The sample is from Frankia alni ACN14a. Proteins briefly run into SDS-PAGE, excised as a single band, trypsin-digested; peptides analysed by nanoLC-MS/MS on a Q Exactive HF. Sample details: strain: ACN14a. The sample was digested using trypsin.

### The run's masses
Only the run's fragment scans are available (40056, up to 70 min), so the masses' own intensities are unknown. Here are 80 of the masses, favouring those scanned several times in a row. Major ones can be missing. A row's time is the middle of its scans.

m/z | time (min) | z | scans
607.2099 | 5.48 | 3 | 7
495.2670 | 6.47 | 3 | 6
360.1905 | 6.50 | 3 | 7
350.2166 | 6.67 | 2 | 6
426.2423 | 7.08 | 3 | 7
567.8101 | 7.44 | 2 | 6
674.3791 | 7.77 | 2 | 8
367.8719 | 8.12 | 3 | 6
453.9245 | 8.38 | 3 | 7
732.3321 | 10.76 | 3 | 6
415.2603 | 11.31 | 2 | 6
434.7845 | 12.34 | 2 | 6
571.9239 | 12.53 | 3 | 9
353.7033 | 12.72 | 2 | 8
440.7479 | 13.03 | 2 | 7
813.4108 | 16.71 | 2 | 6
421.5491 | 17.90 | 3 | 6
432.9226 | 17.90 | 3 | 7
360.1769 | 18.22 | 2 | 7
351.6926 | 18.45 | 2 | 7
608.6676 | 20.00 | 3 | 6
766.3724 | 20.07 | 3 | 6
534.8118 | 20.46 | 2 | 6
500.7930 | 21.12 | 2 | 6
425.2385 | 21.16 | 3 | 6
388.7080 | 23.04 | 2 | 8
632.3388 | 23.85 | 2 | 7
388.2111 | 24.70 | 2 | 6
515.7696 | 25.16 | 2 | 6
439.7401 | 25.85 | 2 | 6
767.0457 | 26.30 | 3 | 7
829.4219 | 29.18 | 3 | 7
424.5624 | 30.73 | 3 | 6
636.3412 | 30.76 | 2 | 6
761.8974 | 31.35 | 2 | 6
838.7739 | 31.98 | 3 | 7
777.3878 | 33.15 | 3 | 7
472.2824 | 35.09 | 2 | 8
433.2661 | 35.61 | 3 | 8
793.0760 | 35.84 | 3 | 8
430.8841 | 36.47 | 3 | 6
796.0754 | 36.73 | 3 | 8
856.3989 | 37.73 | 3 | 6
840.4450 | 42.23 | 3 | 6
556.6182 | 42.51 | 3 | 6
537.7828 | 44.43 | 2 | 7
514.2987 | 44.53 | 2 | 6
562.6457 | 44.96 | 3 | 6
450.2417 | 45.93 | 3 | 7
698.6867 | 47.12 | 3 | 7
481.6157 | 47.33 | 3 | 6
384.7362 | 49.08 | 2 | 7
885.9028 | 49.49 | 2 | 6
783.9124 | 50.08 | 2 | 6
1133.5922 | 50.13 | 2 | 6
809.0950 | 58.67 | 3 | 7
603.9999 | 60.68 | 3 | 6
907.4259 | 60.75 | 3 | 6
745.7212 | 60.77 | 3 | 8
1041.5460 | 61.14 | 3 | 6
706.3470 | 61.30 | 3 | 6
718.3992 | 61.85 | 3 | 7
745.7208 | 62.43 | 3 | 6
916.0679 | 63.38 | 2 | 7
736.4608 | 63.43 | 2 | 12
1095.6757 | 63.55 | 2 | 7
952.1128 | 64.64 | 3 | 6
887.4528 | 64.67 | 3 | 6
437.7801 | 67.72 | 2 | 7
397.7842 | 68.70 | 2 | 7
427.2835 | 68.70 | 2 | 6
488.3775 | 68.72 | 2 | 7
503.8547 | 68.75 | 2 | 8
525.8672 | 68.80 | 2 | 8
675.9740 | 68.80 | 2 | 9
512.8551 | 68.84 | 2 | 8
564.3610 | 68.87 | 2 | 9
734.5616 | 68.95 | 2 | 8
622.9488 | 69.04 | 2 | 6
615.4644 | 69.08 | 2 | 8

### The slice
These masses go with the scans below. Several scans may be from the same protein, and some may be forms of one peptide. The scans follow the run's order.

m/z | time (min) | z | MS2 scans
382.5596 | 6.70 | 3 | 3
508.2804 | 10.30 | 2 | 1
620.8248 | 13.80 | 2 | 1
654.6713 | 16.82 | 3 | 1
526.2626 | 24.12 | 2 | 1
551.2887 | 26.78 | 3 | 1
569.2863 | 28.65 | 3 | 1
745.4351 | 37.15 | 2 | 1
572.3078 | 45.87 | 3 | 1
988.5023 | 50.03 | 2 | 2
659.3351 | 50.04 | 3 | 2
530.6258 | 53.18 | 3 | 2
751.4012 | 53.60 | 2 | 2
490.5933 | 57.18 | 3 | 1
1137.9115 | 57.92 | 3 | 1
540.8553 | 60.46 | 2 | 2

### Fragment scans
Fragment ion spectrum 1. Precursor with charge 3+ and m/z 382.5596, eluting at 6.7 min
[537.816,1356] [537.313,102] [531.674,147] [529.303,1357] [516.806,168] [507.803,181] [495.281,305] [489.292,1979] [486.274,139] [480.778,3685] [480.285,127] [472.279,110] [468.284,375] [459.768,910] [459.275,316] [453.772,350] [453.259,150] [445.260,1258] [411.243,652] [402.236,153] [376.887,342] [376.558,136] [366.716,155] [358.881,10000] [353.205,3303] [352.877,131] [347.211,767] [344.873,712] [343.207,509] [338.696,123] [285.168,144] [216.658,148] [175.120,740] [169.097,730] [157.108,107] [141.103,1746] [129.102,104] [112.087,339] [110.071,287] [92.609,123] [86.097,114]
Possible identities: not identified

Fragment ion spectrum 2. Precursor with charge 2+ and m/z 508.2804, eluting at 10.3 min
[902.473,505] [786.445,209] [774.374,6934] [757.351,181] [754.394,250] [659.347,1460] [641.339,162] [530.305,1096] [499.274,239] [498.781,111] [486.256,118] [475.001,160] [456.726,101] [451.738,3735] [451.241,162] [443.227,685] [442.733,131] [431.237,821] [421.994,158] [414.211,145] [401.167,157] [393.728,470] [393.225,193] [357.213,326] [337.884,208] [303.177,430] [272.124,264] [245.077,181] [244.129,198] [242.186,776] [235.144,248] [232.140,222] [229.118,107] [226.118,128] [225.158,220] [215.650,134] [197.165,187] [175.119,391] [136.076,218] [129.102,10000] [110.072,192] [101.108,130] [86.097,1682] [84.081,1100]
Possible identities:
1) IKDEVQAGR | 99%
Protein: Protein translocase subunit SecD (secD, Q0RNU3)
Explained peaks:
y7: 774.374
y8++: 451.738
imm. L/I: 86.097
y6: 659.347
imm. K-NH3: 84.081
y5: 530.305
y4: 431.237
b2: 242.186
y8-NH3++: 443.227
y8: 902.473
y3: 303.177
y1: 175.119
b3: 357.213
parent-H2O++: 499.274
y2: 232.140
b2-NH3: 225.158
internal KD: 244.129
y7-NH3: 757.351
internal DE: 245.077
y6-H2O: 641.339
y4-NH3: 414.211
y8-H2O++: 442.733
imm. K: 101.108
b4: 486.256
internal EV: 229.118

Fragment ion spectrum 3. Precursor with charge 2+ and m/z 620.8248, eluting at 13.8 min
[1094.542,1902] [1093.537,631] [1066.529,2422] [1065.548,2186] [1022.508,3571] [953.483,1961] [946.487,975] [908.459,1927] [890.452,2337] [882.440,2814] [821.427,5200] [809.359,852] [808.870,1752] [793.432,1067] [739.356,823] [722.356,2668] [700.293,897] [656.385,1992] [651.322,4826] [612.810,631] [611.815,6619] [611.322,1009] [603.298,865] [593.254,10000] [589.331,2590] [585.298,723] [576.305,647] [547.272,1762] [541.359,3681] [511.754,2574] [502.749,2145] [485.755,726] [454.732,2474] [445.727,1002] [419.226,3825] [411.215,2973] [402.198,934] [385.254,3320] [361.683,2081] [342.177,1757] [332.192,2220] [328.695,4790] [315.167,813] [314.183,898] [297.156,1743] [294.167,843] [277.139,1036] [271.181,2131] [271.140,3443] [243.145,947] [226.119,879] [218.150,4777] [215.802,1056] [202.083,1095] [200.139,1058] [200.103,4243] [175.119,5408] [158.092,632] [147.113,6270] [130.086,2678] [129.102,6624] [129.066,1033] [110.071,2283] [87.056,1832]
Possible identities:
1) AGAAAGADDRPLR | 99%
Protein: RNA 2',3'-cyclic phosphodiesterase (FRAAL0119, Q0RUE1)
Explained peaks:
parent-H2O++: 611.815
y1: 175.119
b3: 200.103
y4: 541.359
b4: 271.140
y3: 385.254
y8-NH3: 882.440
b12: 1066.529
y2-NH3: 271.181
y5: 656.385
y9-NH3: 953.483
b5: 342.177
b2: 129.066
a4: 243.145
a5: 314.183
b9: 700.293
y9++: 485.755
y12++: 585.298
y12-H2O++: 576.305
y1-NH3: 158.092
Apparently also in the isolation window: HRIEDAVSNAK (2+, m/z 620.32): y1 147.113, y2 218.150, b2 294.167, y3 332.192, y4 419.226, y6 589.331, b5 651.322, b6 722.356, b7 821.427, b8 908.459, y9 946.487, b9 1022.508, b10 1093.537

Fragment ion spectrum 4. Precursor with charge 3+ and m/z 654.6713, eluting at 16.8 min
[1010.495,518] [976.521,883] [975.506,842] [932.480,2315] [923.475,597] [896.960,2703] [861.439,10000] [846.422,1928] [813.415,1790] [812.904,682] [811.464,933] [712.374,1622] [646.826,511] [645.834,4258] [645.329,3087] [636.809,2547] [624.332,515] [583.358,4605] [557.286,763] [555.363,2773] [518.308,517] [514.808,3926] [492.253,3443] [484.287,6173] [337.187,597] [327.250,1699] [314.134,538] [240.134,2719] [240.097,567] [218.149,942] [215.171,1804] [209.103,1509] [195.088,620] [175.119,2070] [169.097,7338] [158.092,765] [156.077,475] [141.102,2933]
Possible identities:
1) APAPGPVPADAGRGSRDSQR | 50%
2) something else | 50%
Protein: Short-chain-fatty-acid--CoA ligase (Acyl-CoA synthetase anaerobic) (fadK, Q0RL18), if the peptide is right
Explained peaks:
b2: 169.097
a2: 141.102
b3: 240.134
y1: 175.119
y16++: 813.415
y1-NH3: 158.092
b4: 337.187

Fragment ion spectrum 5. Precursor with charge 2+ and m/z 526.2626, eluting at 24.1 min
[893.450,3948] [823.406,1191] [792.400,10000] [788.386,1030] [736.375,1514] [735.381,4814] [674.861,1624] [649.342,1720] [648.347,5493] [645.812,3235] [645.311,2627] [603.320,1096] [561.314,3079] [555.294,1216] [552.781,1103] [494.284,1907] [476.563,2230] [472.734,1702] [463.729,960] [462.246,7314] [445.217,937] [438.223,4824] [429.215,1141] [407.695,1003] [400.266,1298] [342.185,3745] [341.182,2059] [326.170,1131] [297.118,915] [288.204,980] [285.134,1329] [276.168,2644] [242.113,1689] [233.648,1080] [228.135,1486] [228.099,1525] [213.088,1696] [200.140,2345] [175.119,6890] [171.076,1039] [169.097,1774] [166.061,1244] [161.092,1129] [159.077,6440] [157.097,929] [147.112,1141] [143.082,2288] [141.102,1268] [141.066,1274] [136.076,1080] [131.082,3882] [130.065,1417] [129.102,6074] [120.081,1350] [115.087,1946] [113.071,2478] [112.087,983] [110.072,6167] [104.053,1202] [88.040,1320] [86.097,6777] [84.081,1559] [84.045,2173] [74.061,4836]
Possible identities:
1) ASTGSSVWTR | 99%
Protein: Protein translocase subunit SecD (secD, Q0RNU3)
Explained peaks:
y7: 792.400
y3: 462.246
y1: 175.119
b2: 159.077
y5: 648.347
imm. T: 74.061
y8-H2O++: 438.223
y6: 735.381
y8: 893.450
a2: 131.082
y4: 561.314
y2: 276.168
b3-H2O: 242.113
b2-H2O: 141.066
imm. R-NH3: 112.087
y3-NH3: 445.217

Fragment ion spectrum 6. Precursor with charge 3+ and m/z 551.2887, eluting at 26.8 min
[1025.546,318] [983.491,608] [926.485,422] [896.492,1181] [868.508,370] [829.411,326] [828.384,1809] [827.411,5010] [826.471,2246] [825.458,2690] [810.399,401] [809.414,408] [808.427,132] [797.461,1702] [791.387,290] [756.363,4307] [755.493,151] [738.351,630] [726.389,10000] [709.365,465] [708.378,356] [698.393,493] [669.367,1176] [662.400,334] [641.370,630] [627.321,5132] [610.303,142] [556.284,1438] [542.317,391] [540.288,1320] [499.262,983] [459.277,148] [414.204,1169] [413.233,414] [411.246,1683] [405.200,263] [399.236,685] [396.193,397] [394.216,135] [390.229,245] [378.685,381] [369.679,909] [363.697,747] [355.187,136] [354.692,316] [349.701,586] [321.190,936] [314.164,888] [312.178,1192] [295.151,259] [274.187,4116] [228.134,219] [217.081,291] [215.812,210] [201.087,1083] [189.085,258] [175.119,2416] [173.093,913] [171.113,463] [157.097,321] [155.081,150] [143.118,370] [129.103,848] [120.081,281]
Possible identities:
1) QRVDGLGVAESEVHR | 99%
Protein: Protein translocase subunit SecD (secD, Q0RNU3)
Explained peaks:
b7: 726.389
y5: 627.321
y6: 756.363
b8: 825.458
y1: 175.119
a8: 797.461
y3: 411.246
b5: 556.284
y4: 540.288
y2: 312.178
b9: 896.492
b6: 669.367
y7++: 414.204
internal AE: 201.087
b4: 499.262
internal AE-CO: 173.093
y6-H2O++: 369.679
y5++: 314.164
internal GV-CO: 129.103
b7++: 363.697
a6: 641.370
y6-H2O: 738.351
y9: 983.491
a7: 698.393
b7-NH3: 709.365
internal GL: 171.113
b8++: 413.233
y6++: 378.685
internal GL-CO: 143.118
b7-H2O: 708.378
internal GV: 157.097
b10: 1025.546
b7-H2O++: 354.692
internal ES: 217.081
y7-H2O++: 405.200
y2-NH3: 295.151
internal ES-CO: 189.085
internal GLG: 228.134
b7-NH3++: 355.187
y3-NH3: 394.216
b8-NH3: 808.427

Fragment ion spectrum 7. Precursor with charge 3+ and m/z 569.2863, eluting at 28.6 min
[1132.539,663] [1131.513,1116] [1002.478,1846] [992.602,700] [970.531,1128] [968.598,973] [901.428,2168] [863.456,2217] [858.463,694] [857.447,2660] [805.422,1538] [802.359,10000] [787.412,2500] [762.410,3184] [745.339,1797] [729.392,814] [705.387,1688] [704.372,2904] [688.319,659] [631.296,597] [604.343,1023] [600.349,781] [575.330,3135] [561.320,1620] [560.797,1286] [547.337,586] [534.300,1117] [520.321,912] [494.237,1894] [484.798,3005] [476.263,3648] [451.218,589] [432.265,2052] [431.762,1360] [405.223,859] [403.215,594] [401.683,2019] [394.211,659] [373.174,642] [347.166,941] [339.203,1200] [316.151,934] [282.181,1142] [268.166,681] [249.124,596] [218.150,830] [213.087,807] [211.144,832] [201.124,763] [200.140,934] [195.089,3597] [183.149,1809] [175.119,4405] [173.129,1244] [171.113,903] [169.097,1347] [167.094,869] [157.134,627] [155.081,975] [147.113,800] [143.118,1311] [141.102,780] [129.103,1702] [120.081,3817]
Possible identities:
1) HGPIAVETVGGGHFGDR | 99%
Protein: RNA 2',3'-cyclic phosphodiesterase (FRAAL0119, Q0RUE1)
Explained peaks:
y8: 802.359
y1: 175.119
imm. F: 120.081
b5: 476.263
b2: 195.089
b6: 575.330
b7: 704.372
b8-H2O: 787.412
y9: 901.428
y8++: 401.683
y4: 494.237
y10: 1002.478
internal PI-CO: 183.149
y7: 745.339
b8: 805.422
internal AV-CO: 143.118
internal TV-CO: 173.129
y11: 1131.513
internal GP: 155.081
y3: 347.166
y5++: 316.151
internal AV: 171.113
a2: 167.094
b4: 405.223
internal PI: 211.144
internal TV: 201.124
internal GPI: 268.166
y6: 688.319
b8-H2O++: 394.211
y7++: 373.174
y5: 631.296
b8++: 403.215
y9++: 451.218
a6: 547.337
Apparently also in the isolation window: APLGAEAAPSVR (2+, m/z 569.81): b2 169.097, b3 282.181, b4 339.203, y6 600.349, y7 729.392, y9 857.447, y10 970.531

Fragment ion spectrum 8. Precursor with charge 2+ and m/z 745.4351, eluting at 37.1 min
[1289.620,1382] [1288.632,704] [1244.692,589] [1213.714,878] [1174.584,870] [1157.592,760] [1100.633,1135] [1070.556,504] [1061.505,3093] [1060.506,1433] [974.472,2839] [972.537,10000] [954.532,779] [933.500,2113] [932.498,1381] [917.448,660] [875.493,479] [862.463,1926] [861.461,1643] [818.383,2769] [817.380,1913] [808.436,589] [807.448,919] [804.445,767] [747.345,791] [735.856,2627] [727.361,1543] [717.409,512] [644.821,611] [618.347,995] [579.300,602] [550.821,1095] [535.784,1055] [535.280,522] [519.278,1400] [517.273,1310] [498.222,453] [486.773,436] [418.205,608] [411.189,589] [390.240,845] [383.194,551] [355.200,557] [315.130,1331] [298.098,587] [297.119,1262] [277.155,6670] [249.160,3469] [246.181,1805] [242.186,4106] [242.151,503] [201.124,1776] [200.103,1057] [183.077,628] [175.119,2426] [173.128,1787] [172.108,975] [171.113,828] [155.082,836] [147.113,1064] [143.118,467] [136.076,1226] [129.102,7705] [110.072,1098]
Possible identities:
1) YLLKPASVVGTDVK | 99%
Protein: Protein translocase subunit SecD (secD, Q0RNU3)
Explained peaks:
y10: 972.537
y1-H2O: 129.102
b2: 277.155
a2: 249.160
y2: 246.181
y5: 519.278
imm. Y: 136.076
y11: 1100.633
y11++: 550.821
y1: 147.113
y6: 618.347
y12: 1213.714
b3: 390.240
y10-H2O: 954.532
y8: 804.445
b12: 1244.692
internal PASV: 355.200
y7: 717.409
y9: 875.493
y10++: 486.773
Apparently also in the isolation window: QADLSGVANDVAGDR (2+, m/z 744.35): y1 175.119, b2 200.103, b3 315.130, y4 418.205, y5 517.273, y8 817.380, y11 1060.506

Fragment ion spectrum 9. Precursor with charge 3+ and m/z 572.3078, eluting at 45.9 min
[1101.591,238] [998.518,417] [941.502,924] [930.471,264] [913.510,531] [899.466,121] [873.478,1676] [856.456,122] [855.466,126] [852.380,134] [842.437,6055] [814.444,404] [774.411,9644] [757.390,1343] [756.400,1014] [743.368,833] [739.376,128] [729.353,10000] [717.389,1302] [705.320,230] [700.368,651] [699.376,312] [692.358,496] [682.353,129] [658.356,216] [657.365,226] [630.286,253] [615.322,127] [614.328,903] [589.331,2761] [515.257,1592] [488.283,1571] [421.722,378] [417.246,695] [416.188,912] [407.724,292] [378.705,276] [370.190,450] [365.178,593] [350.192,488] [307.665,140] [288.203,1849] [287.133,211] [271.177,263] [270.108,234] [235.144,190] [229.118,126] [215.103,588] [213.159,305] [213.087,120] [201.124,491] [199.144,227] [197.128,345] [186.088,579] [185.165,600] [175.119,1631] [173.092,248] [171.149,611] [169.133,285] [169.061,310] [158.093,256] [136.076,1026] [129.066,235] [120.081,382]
Possible identities:
1) GRSDVVDLVGQTAELR | 99%
Protein: Protein translocase subunit SecD (secD, Q0RNU3)
Explained peaks:
b7: 729.353
y7: 774.411
b8: 842.437
y5: 589.331
y2: 288.203
y8: 873.478
y1: 175.119
b5: 515.257
y4: 488.283
y7-NH3: 757.390
y6: 717.389
y7-H2O: 756.400
b9: 941.502
b4: 416.188
b6: 614.328
y3: 417.246
y6-NH3: 700.368
internal VV-CO: 171.149
internal LV-CO: 185.165
b7++: 365.178
internal DV: 215.103
internal GQ: 186.088
a9: 913.510
internal DL-CO: 201.124
y6-H2O++: 350.192
b10: 998.518
a8: 814.444
b8++: 421.722
y6-H2O: 699.376
internal LV: 213.159
y7-H2O++: 378.705
y2-NH3: 271.177
y1-NH3: 158.093
internal TA: 173.092
y10: 1101.591
internal VV: 199.144
internal GQT: 287.133
b6++: 307.665
y8-H2O: 855.466
internal DL: 229.118
y8-NH3: 856.456

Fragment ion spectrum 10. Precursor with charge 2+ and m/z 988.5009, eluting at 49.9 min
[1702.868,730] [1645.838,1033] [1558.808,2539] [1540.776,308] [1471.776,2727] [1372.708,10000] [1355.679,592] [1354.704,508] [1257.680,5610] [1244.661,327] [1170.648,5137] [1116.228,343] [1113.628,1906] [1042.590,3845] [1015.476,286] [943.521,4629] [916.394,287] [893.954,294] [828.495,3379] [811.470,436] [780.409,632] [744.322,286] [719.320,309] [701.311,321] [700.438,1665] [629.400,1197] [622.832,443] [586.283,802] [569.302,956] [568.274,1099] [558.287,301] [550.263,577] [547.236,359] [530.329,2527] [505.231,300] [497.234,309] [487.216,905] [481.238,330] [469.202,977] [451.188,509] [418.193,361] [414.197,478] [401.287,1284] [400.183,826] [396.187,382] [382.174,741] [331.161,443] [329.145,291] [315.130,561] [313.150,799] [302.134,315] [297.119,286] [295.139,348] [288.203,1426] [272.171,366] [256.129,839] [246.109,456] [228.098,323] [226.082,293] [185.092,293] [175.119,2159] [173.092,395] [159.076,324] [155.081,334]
Possible identities:
1) ATTGSSVDSGAVDQAVEIIR | 99%
Protein: Protein translocase subunit SecD (secD, Q0RNU3)
Explained peaks:
y13: 1372.708
y12: 1257.680
y11: 1170.648
y8: 943.521
y9: 1042.590
y7: 828.495
y14: 1471.776
y15: 1558.808
y4: 530.329
y1: 175.119
y10: 1113.628
y6: 700.438
y2: 288.203
y3: 401.287
y5: 629.400
y16: 1645.838
b6-H2O: 487.216
b3-H2O: 256.129
b5-H2O: 400.183
b7-H2O: 586.283
b4-H2O: 313.150
y17: 1702.868
y13-NH3: 1355.679
internal DQA: 315.130
y13-H2O: 1354.704
internal AVDQ: 414.197
internal TGS: 246.109
b4: 331.161
y7-NH3: 811.470
b2: 173.092
b5: 418.193
b2-H2O: 155.081
internal TG: 159.076
internal TGS-H2O: 228.098
b8-H2O: 701.311
internal SVD: 302.134
b8: 719.320
b6: 505.231
y18-NH3++: 893.954
b11-H2O: 916.394
b12-H2O: 1015.476

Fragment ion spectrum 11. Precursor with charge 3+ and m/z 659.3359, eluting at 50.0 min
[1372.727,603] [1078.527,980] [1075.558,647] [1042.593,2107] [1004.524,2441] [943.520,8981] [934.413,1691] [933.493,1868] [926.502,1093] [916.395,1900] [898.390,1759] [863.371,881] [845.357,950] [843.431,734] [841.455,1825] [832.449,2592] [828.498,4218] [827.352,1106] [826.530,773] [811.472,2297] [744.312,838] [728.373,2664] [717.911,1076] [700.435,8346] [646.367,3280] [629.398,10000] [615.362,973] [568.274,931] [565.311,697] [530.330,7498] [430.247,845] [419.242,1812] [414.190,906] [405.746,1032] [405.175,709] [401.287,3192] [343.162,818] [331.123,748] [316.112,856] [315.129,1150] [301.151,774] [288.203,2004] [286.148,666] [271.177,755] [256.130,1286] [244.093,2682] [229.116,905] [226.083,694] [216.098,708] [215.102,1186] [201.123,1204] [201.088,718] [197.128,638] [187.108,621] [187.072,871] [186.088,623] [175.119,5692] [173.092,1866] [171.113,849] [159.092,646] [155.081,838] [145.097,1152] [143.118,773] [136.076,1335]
Same neutral mass as scan 10, at another charge and at about the same time. Shared peaks include scan 10's y2, y3, y4, y5, y6, y7, y8 and y9.
Possible identities:
1) ATTGSSVDSGAVDQAVEIIR | 99%
Protein: Protein translocase subunit SecD (secD, Q0RNU3)
Explained peaks:
y5: 629.398
y8: 943.520
y6: 700.435
y4: 530.330
y1: 175.119
y7: 828.498
y3: 401.287
internal DQ: 244.093
y7-NH3: 811.472
y9: 1042.593
y2: 288.203
b11-H2O: 916.395
b2: 173.092
b11: 934.413
b3-H2O: 256.130
internal VD: 215.102
a2: 145.097
internal DQA: 315.129
y8-NH3: 926.502
y7-H2O++: 405.746
b10-H2O: 845.357
b10: 863.371
internal AV: 171.113
b2-H2O: 155.081
internal VDQ: 343.162
internal AV-CO: 143.118
y2-NH3: 271.177
internal DSGA: 331.123
internal SGA: 216.098
internal SV: 187.108
Apparently also in the isolation window: GAGGAYIYAAFTR (2+, m/z 659.33): b3 186.088, y5 565.311, y6 728.373, y7 841.455, y8 1004.524, y9 1075.558

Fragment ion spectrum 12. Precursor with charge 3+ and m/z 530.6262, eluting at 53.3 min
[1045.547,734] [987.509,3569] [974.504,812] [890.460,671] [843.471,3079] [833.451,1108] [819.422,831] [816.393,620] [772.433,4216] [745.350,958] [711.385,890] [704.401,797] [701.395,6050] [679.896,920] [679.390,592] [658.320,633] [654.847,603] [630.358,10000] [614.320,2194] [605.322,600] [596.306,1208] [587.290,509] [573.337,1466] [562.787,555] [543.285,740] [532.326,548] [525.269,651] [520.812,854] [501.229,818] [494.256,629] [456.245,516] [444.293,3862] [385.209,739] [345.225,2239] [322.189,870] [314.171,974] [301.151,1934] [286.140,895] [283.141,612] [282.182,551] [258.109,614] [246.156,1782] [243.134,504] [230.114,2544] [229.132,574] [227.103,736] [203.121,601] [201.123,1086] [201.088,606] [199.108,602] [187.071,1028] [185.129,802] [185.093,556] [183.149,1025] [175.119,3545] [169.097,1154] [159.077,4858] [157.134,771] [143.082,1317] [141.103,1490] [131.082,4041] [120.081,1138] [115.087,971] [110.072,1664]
Possible identities:
1) APIALHPADVMLWR | 99%
Protein: Hydrolase (FRAAL2243, Q0RNJ6)
Explained peaks:
y8: 987.509
y1: 175.119
imm. H: 110.072
a2: 141.103
b2: 169.097
y12++: 711.385
y6: 819.422
y5: 704.401
y7: 890.460
y8++: 494.256
y11++: 654.847
y4: 605.322
y3-NH3++: 229.132
y9++: 562.787
b3: 282.182
Apparently also in the isolation window: SAAAIEAMAAAGEVVAR (3+, m/z 529.94): b2 159.077, b3 230.114, y2 246.156, b4 301.151, y3 345.225, y4 444.293, y5 573.337, b7 614.320, y6 630.358, y7 701.395, y8 772.433, b9 816.393, y9 843.471, y10 974.504, y11 1045.547

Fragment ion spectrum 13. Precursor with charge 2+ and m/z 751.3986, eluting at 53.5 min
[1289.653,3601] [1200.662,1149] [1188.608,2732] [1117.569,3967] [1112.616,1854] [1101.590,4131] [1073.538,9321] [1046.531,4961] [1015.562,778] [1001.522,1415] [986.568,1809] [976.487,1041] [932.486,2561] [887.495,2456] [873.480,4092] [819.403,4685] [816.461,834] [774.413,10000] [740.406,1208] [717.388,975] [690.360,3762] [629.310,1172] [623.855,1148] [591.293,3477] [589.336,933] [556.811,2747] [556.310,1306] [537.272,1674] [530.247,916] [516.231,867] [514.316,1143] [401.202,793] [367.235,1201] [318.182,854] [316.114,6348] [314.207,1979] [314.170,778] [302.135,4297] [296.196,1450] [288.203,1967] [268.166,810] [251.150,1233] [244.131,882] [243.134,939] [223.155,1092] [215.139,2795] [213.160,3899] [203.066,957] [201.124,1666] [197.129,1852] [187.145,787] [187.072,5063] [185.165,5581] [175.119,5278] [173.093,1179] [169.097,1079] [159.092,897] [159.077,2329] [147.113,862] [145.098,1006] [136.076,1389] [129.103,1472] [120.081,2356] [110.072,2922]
Relative to scan 9, this peptide measures about 213.12 Da lighter. The peaks in common include that scan's y1, y2, y5, y6, y7, y8 and y10. Shifted by that mass: scan 9's b4 to 203.066 (b2 here), b5 to 302.135 (b3 here), b6 to 401.202 (b4 here), b7 to 516.231 (b5 here), b8 to 629.310 (b6 here).
Possible identities:
1) SDVVDLVGQTAELR | 99%
Protein: Protein translocase subunit SecD (secD, Q0RNU3)
Explained peaks:
y7: 774.413
y1: 175.119
b3: 302.135
y10: 1101.590
y8: 873.480
y2: 288.203
y9: 986.568
b6: 629.310
y11: 1200.662
y6: 717.388
b2: 203.066
y5: 589.336
b5: 516.231
b4: 401.202
internal DVV: 314.170
Apparently also in the isolation window: VLTAANLEVGMLDR (2+, m/z 751.40): b2 213.160, b3 314.207, y5 591.293, y6 690.360, y7 819.403, y8 932.486, y9 1046.531, y10 1117.569, y11 1188.608, y12 1289.653

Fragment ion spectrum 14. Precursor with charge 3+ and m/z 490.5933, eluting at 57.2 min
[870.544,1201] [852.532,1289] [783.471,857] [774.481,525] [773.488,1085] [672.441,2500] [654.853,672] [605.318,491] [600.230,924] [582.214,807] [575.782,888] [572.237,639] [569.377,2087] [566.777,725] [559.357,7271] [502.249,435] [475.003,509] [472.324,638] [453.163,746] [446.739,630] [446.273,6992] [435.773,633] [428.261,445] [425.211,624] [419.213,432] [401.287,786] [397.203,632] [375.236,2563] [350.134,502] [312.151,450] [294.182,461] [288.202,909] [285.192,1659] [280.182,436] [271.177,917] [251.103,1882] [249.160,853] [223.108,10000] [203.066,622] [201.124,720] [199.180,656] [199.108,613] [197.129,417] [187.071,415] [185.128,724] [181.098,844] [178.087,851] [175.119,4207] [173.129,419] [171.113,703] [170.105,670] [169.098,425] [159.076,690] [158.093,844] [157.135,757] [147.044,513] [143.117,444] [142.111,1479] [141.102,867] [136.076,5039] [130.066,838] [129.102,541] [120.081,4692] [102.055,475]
Possible identities:
1) SYSDFPTILASIR | 99%
Protein: Hydrolase (FRAAL2243, Q0RNJ6)
Explained peaks:
a2: 223.108
y5: 559.357
y4: 446.273
imm. Y: 136.076
imm. F: 120.081
y1: 175.119
y3: 375.236
y6: 672.441
b2: 251.103
y8-H2O: 852.532
y8: 870.544
y7: 773.488
b5: 600.230
y2-NH3: 271.177
y2: 288.202
y1-NH3: 158.093
internal PT-H2O: 181.098
internal LA-CO: 157.135
b4: 453.163
internal LA: 185.128
internal SI: 201.124
internal PT-CO: 171.113
internal AS: 159.076
a5: 572.237
y8++: 435.773
internal SD: 203.066
internal PT: 199.108
internal SDF: 350.134
y4-H2O: 428.261
y5++: 280.182
internal SI-CO: 173.129

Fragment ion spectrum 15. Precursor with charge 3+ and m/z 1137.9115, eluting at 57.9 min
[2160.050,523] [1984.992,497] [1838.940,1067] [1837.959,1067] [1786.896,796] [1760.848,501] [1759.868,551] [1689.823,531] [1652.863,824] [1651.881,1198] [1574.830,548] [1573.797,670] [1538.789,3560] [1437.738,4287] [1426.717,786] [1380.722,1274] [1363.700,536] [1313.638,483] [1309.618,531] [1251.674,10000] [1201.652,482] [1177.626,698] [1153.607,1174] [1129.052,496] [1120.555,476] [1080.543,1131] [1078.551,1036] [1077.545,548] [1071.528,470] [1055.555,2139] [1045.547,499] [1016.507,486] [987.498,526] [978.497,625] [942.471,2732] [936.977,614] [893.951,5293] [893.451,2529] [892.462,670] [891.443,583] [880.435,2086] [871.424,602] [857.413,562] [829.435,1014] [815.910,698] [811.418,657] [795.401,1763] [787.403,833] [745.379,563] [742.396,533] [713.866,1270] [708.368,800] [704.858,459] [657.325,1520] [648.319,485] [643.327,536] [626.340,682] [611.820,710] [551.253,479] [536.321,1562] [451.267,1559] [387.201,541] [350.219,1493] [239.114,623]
Possible identities:
1) VLHTPGHSPGGIC[+57.0215]LFGELTGEPVLFSGDTLFR via the M+1 peak | 99%
Protein: Hydrolase (FRAAL2243, Q0RNJ6)
Explained peaks:
y11: 1251.674
y13: 1437.738
y14: 1538.789
y8: 942.471
y9: 1055.555
b17++: 880.435
y7: 795.401
y4: 536.321
b4: 451.267
b13++: 657.325
b3: 350.219
y12: 1380.722
b14++: 713.866
y15: 1651.881
b12: 1153.607
b21++: 1080.543
y17: 1837.959
b8: 829.435
b15++: 787.403
y6: 708.368
b14: 1426.717
b16++: 815.910
y11++: 626.340
b15: 1573.797
b8-H2O: 811.418
b19-H2O++: 978.497
internal HT: 239.114
b18++: 936.977
b17-H2O++: 871.424
b17: 1759.868
y12-NH3: 1363.700
b7: 742.396
b19++: 987.498
b21: 2160.050
y18: 1984.992
b22++: 1129.052
b13-H2O++: 648.319
b13: 1313.638
y20-H2O++: 1120.555
b21-H2O++: 1071.528
b14-H2O++: 704.858

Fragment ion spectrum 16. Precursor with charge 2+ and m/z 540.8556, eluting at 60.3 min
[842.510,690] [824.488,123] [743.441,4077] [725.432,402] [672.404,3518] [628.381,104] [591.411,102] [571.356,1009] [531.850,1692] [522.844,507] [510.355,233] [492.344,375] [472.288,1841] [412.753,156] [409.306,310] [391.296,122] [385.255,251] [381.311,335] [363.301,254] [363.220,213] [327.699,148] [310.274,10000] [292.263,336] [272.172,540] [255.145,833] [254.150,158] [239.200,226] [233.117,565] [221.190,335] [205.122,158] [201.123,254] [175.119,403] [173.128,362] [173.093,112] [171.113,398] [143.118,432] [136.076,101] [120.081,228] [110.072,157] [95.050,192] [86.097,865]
Possible identities: no confident match

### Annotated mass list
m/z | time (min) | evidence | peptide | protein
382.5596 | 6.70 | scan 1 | unassigned | -
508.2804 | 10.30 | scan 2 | IKDEVQAGR | secD
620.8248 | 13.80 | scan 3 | AGAAAGADDRPLR | RNA 2',3'-cyclic phosphodiesterase (Q0RUE1)
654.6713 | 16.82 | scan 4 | APAPGPVPADAGRGSRDSQR (uncertain) | fadK, if the peptide is right
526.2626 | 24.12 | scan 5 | ASTGSSVWTR | secD
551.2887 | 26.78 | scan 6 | QRVDGLGVAESEVHR | secD
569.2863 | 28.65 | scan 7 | HGPIAVETVGGGHFGDR | RNA 2',3'-cyclic phosphodiesterase (Q0RUE1)
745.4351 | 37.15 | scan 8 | YLLKPASVVGTDVK | secD
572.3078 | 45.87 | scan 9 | GRSDVVDLVGQTAELR | secD
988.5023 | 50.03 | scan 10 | ATTGSSVDSGAVDQAVEIIR | secD
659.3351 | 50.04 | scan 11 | ATTGSSVDSGAVDQAVEIIR | secD
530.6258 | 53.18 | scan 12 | APIALHPADVMLWR | Hydrolase (Q0RNJ6)
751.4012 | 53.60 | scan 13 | SDVVDLVGQTAELR | secD
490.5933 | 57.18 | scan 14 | SYSDFPTILASIR | Hydrolase (Q0RNJ6)
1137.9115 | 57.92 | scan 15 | VLHTPGHSPGGIC[+57.0215]LFGELTGEPVLFSGDTLFR via the M+1 peak | Hydrolase (Q0RNJ6)
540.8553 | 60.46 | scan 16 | unassigned | -

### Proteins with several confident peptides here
- Scans 2, 5, 6, 8, 9, 10, 11 and 13: 7 peptides of Protein translocase subunit SecD (secD, Q0RNU3). These scans cover residues 8-17, 58-92, 105-120, 325-338 and 531-539 of its 657 residues.
- Scans 3 and 7: 2 peptides of RNA 2',3'-cyclic phosphodiesterase (FRAAL0119, Q0RUE1). These scans cover residues 64-80 and 133-145 of its 209 residues.
- Scans 12, 14 and 15: 3 peptides of Hydrolase (FRAAL2243, Q0RNJ6). These scans cover residues 75-88, 116-147 and 156-168 of its 205 residues.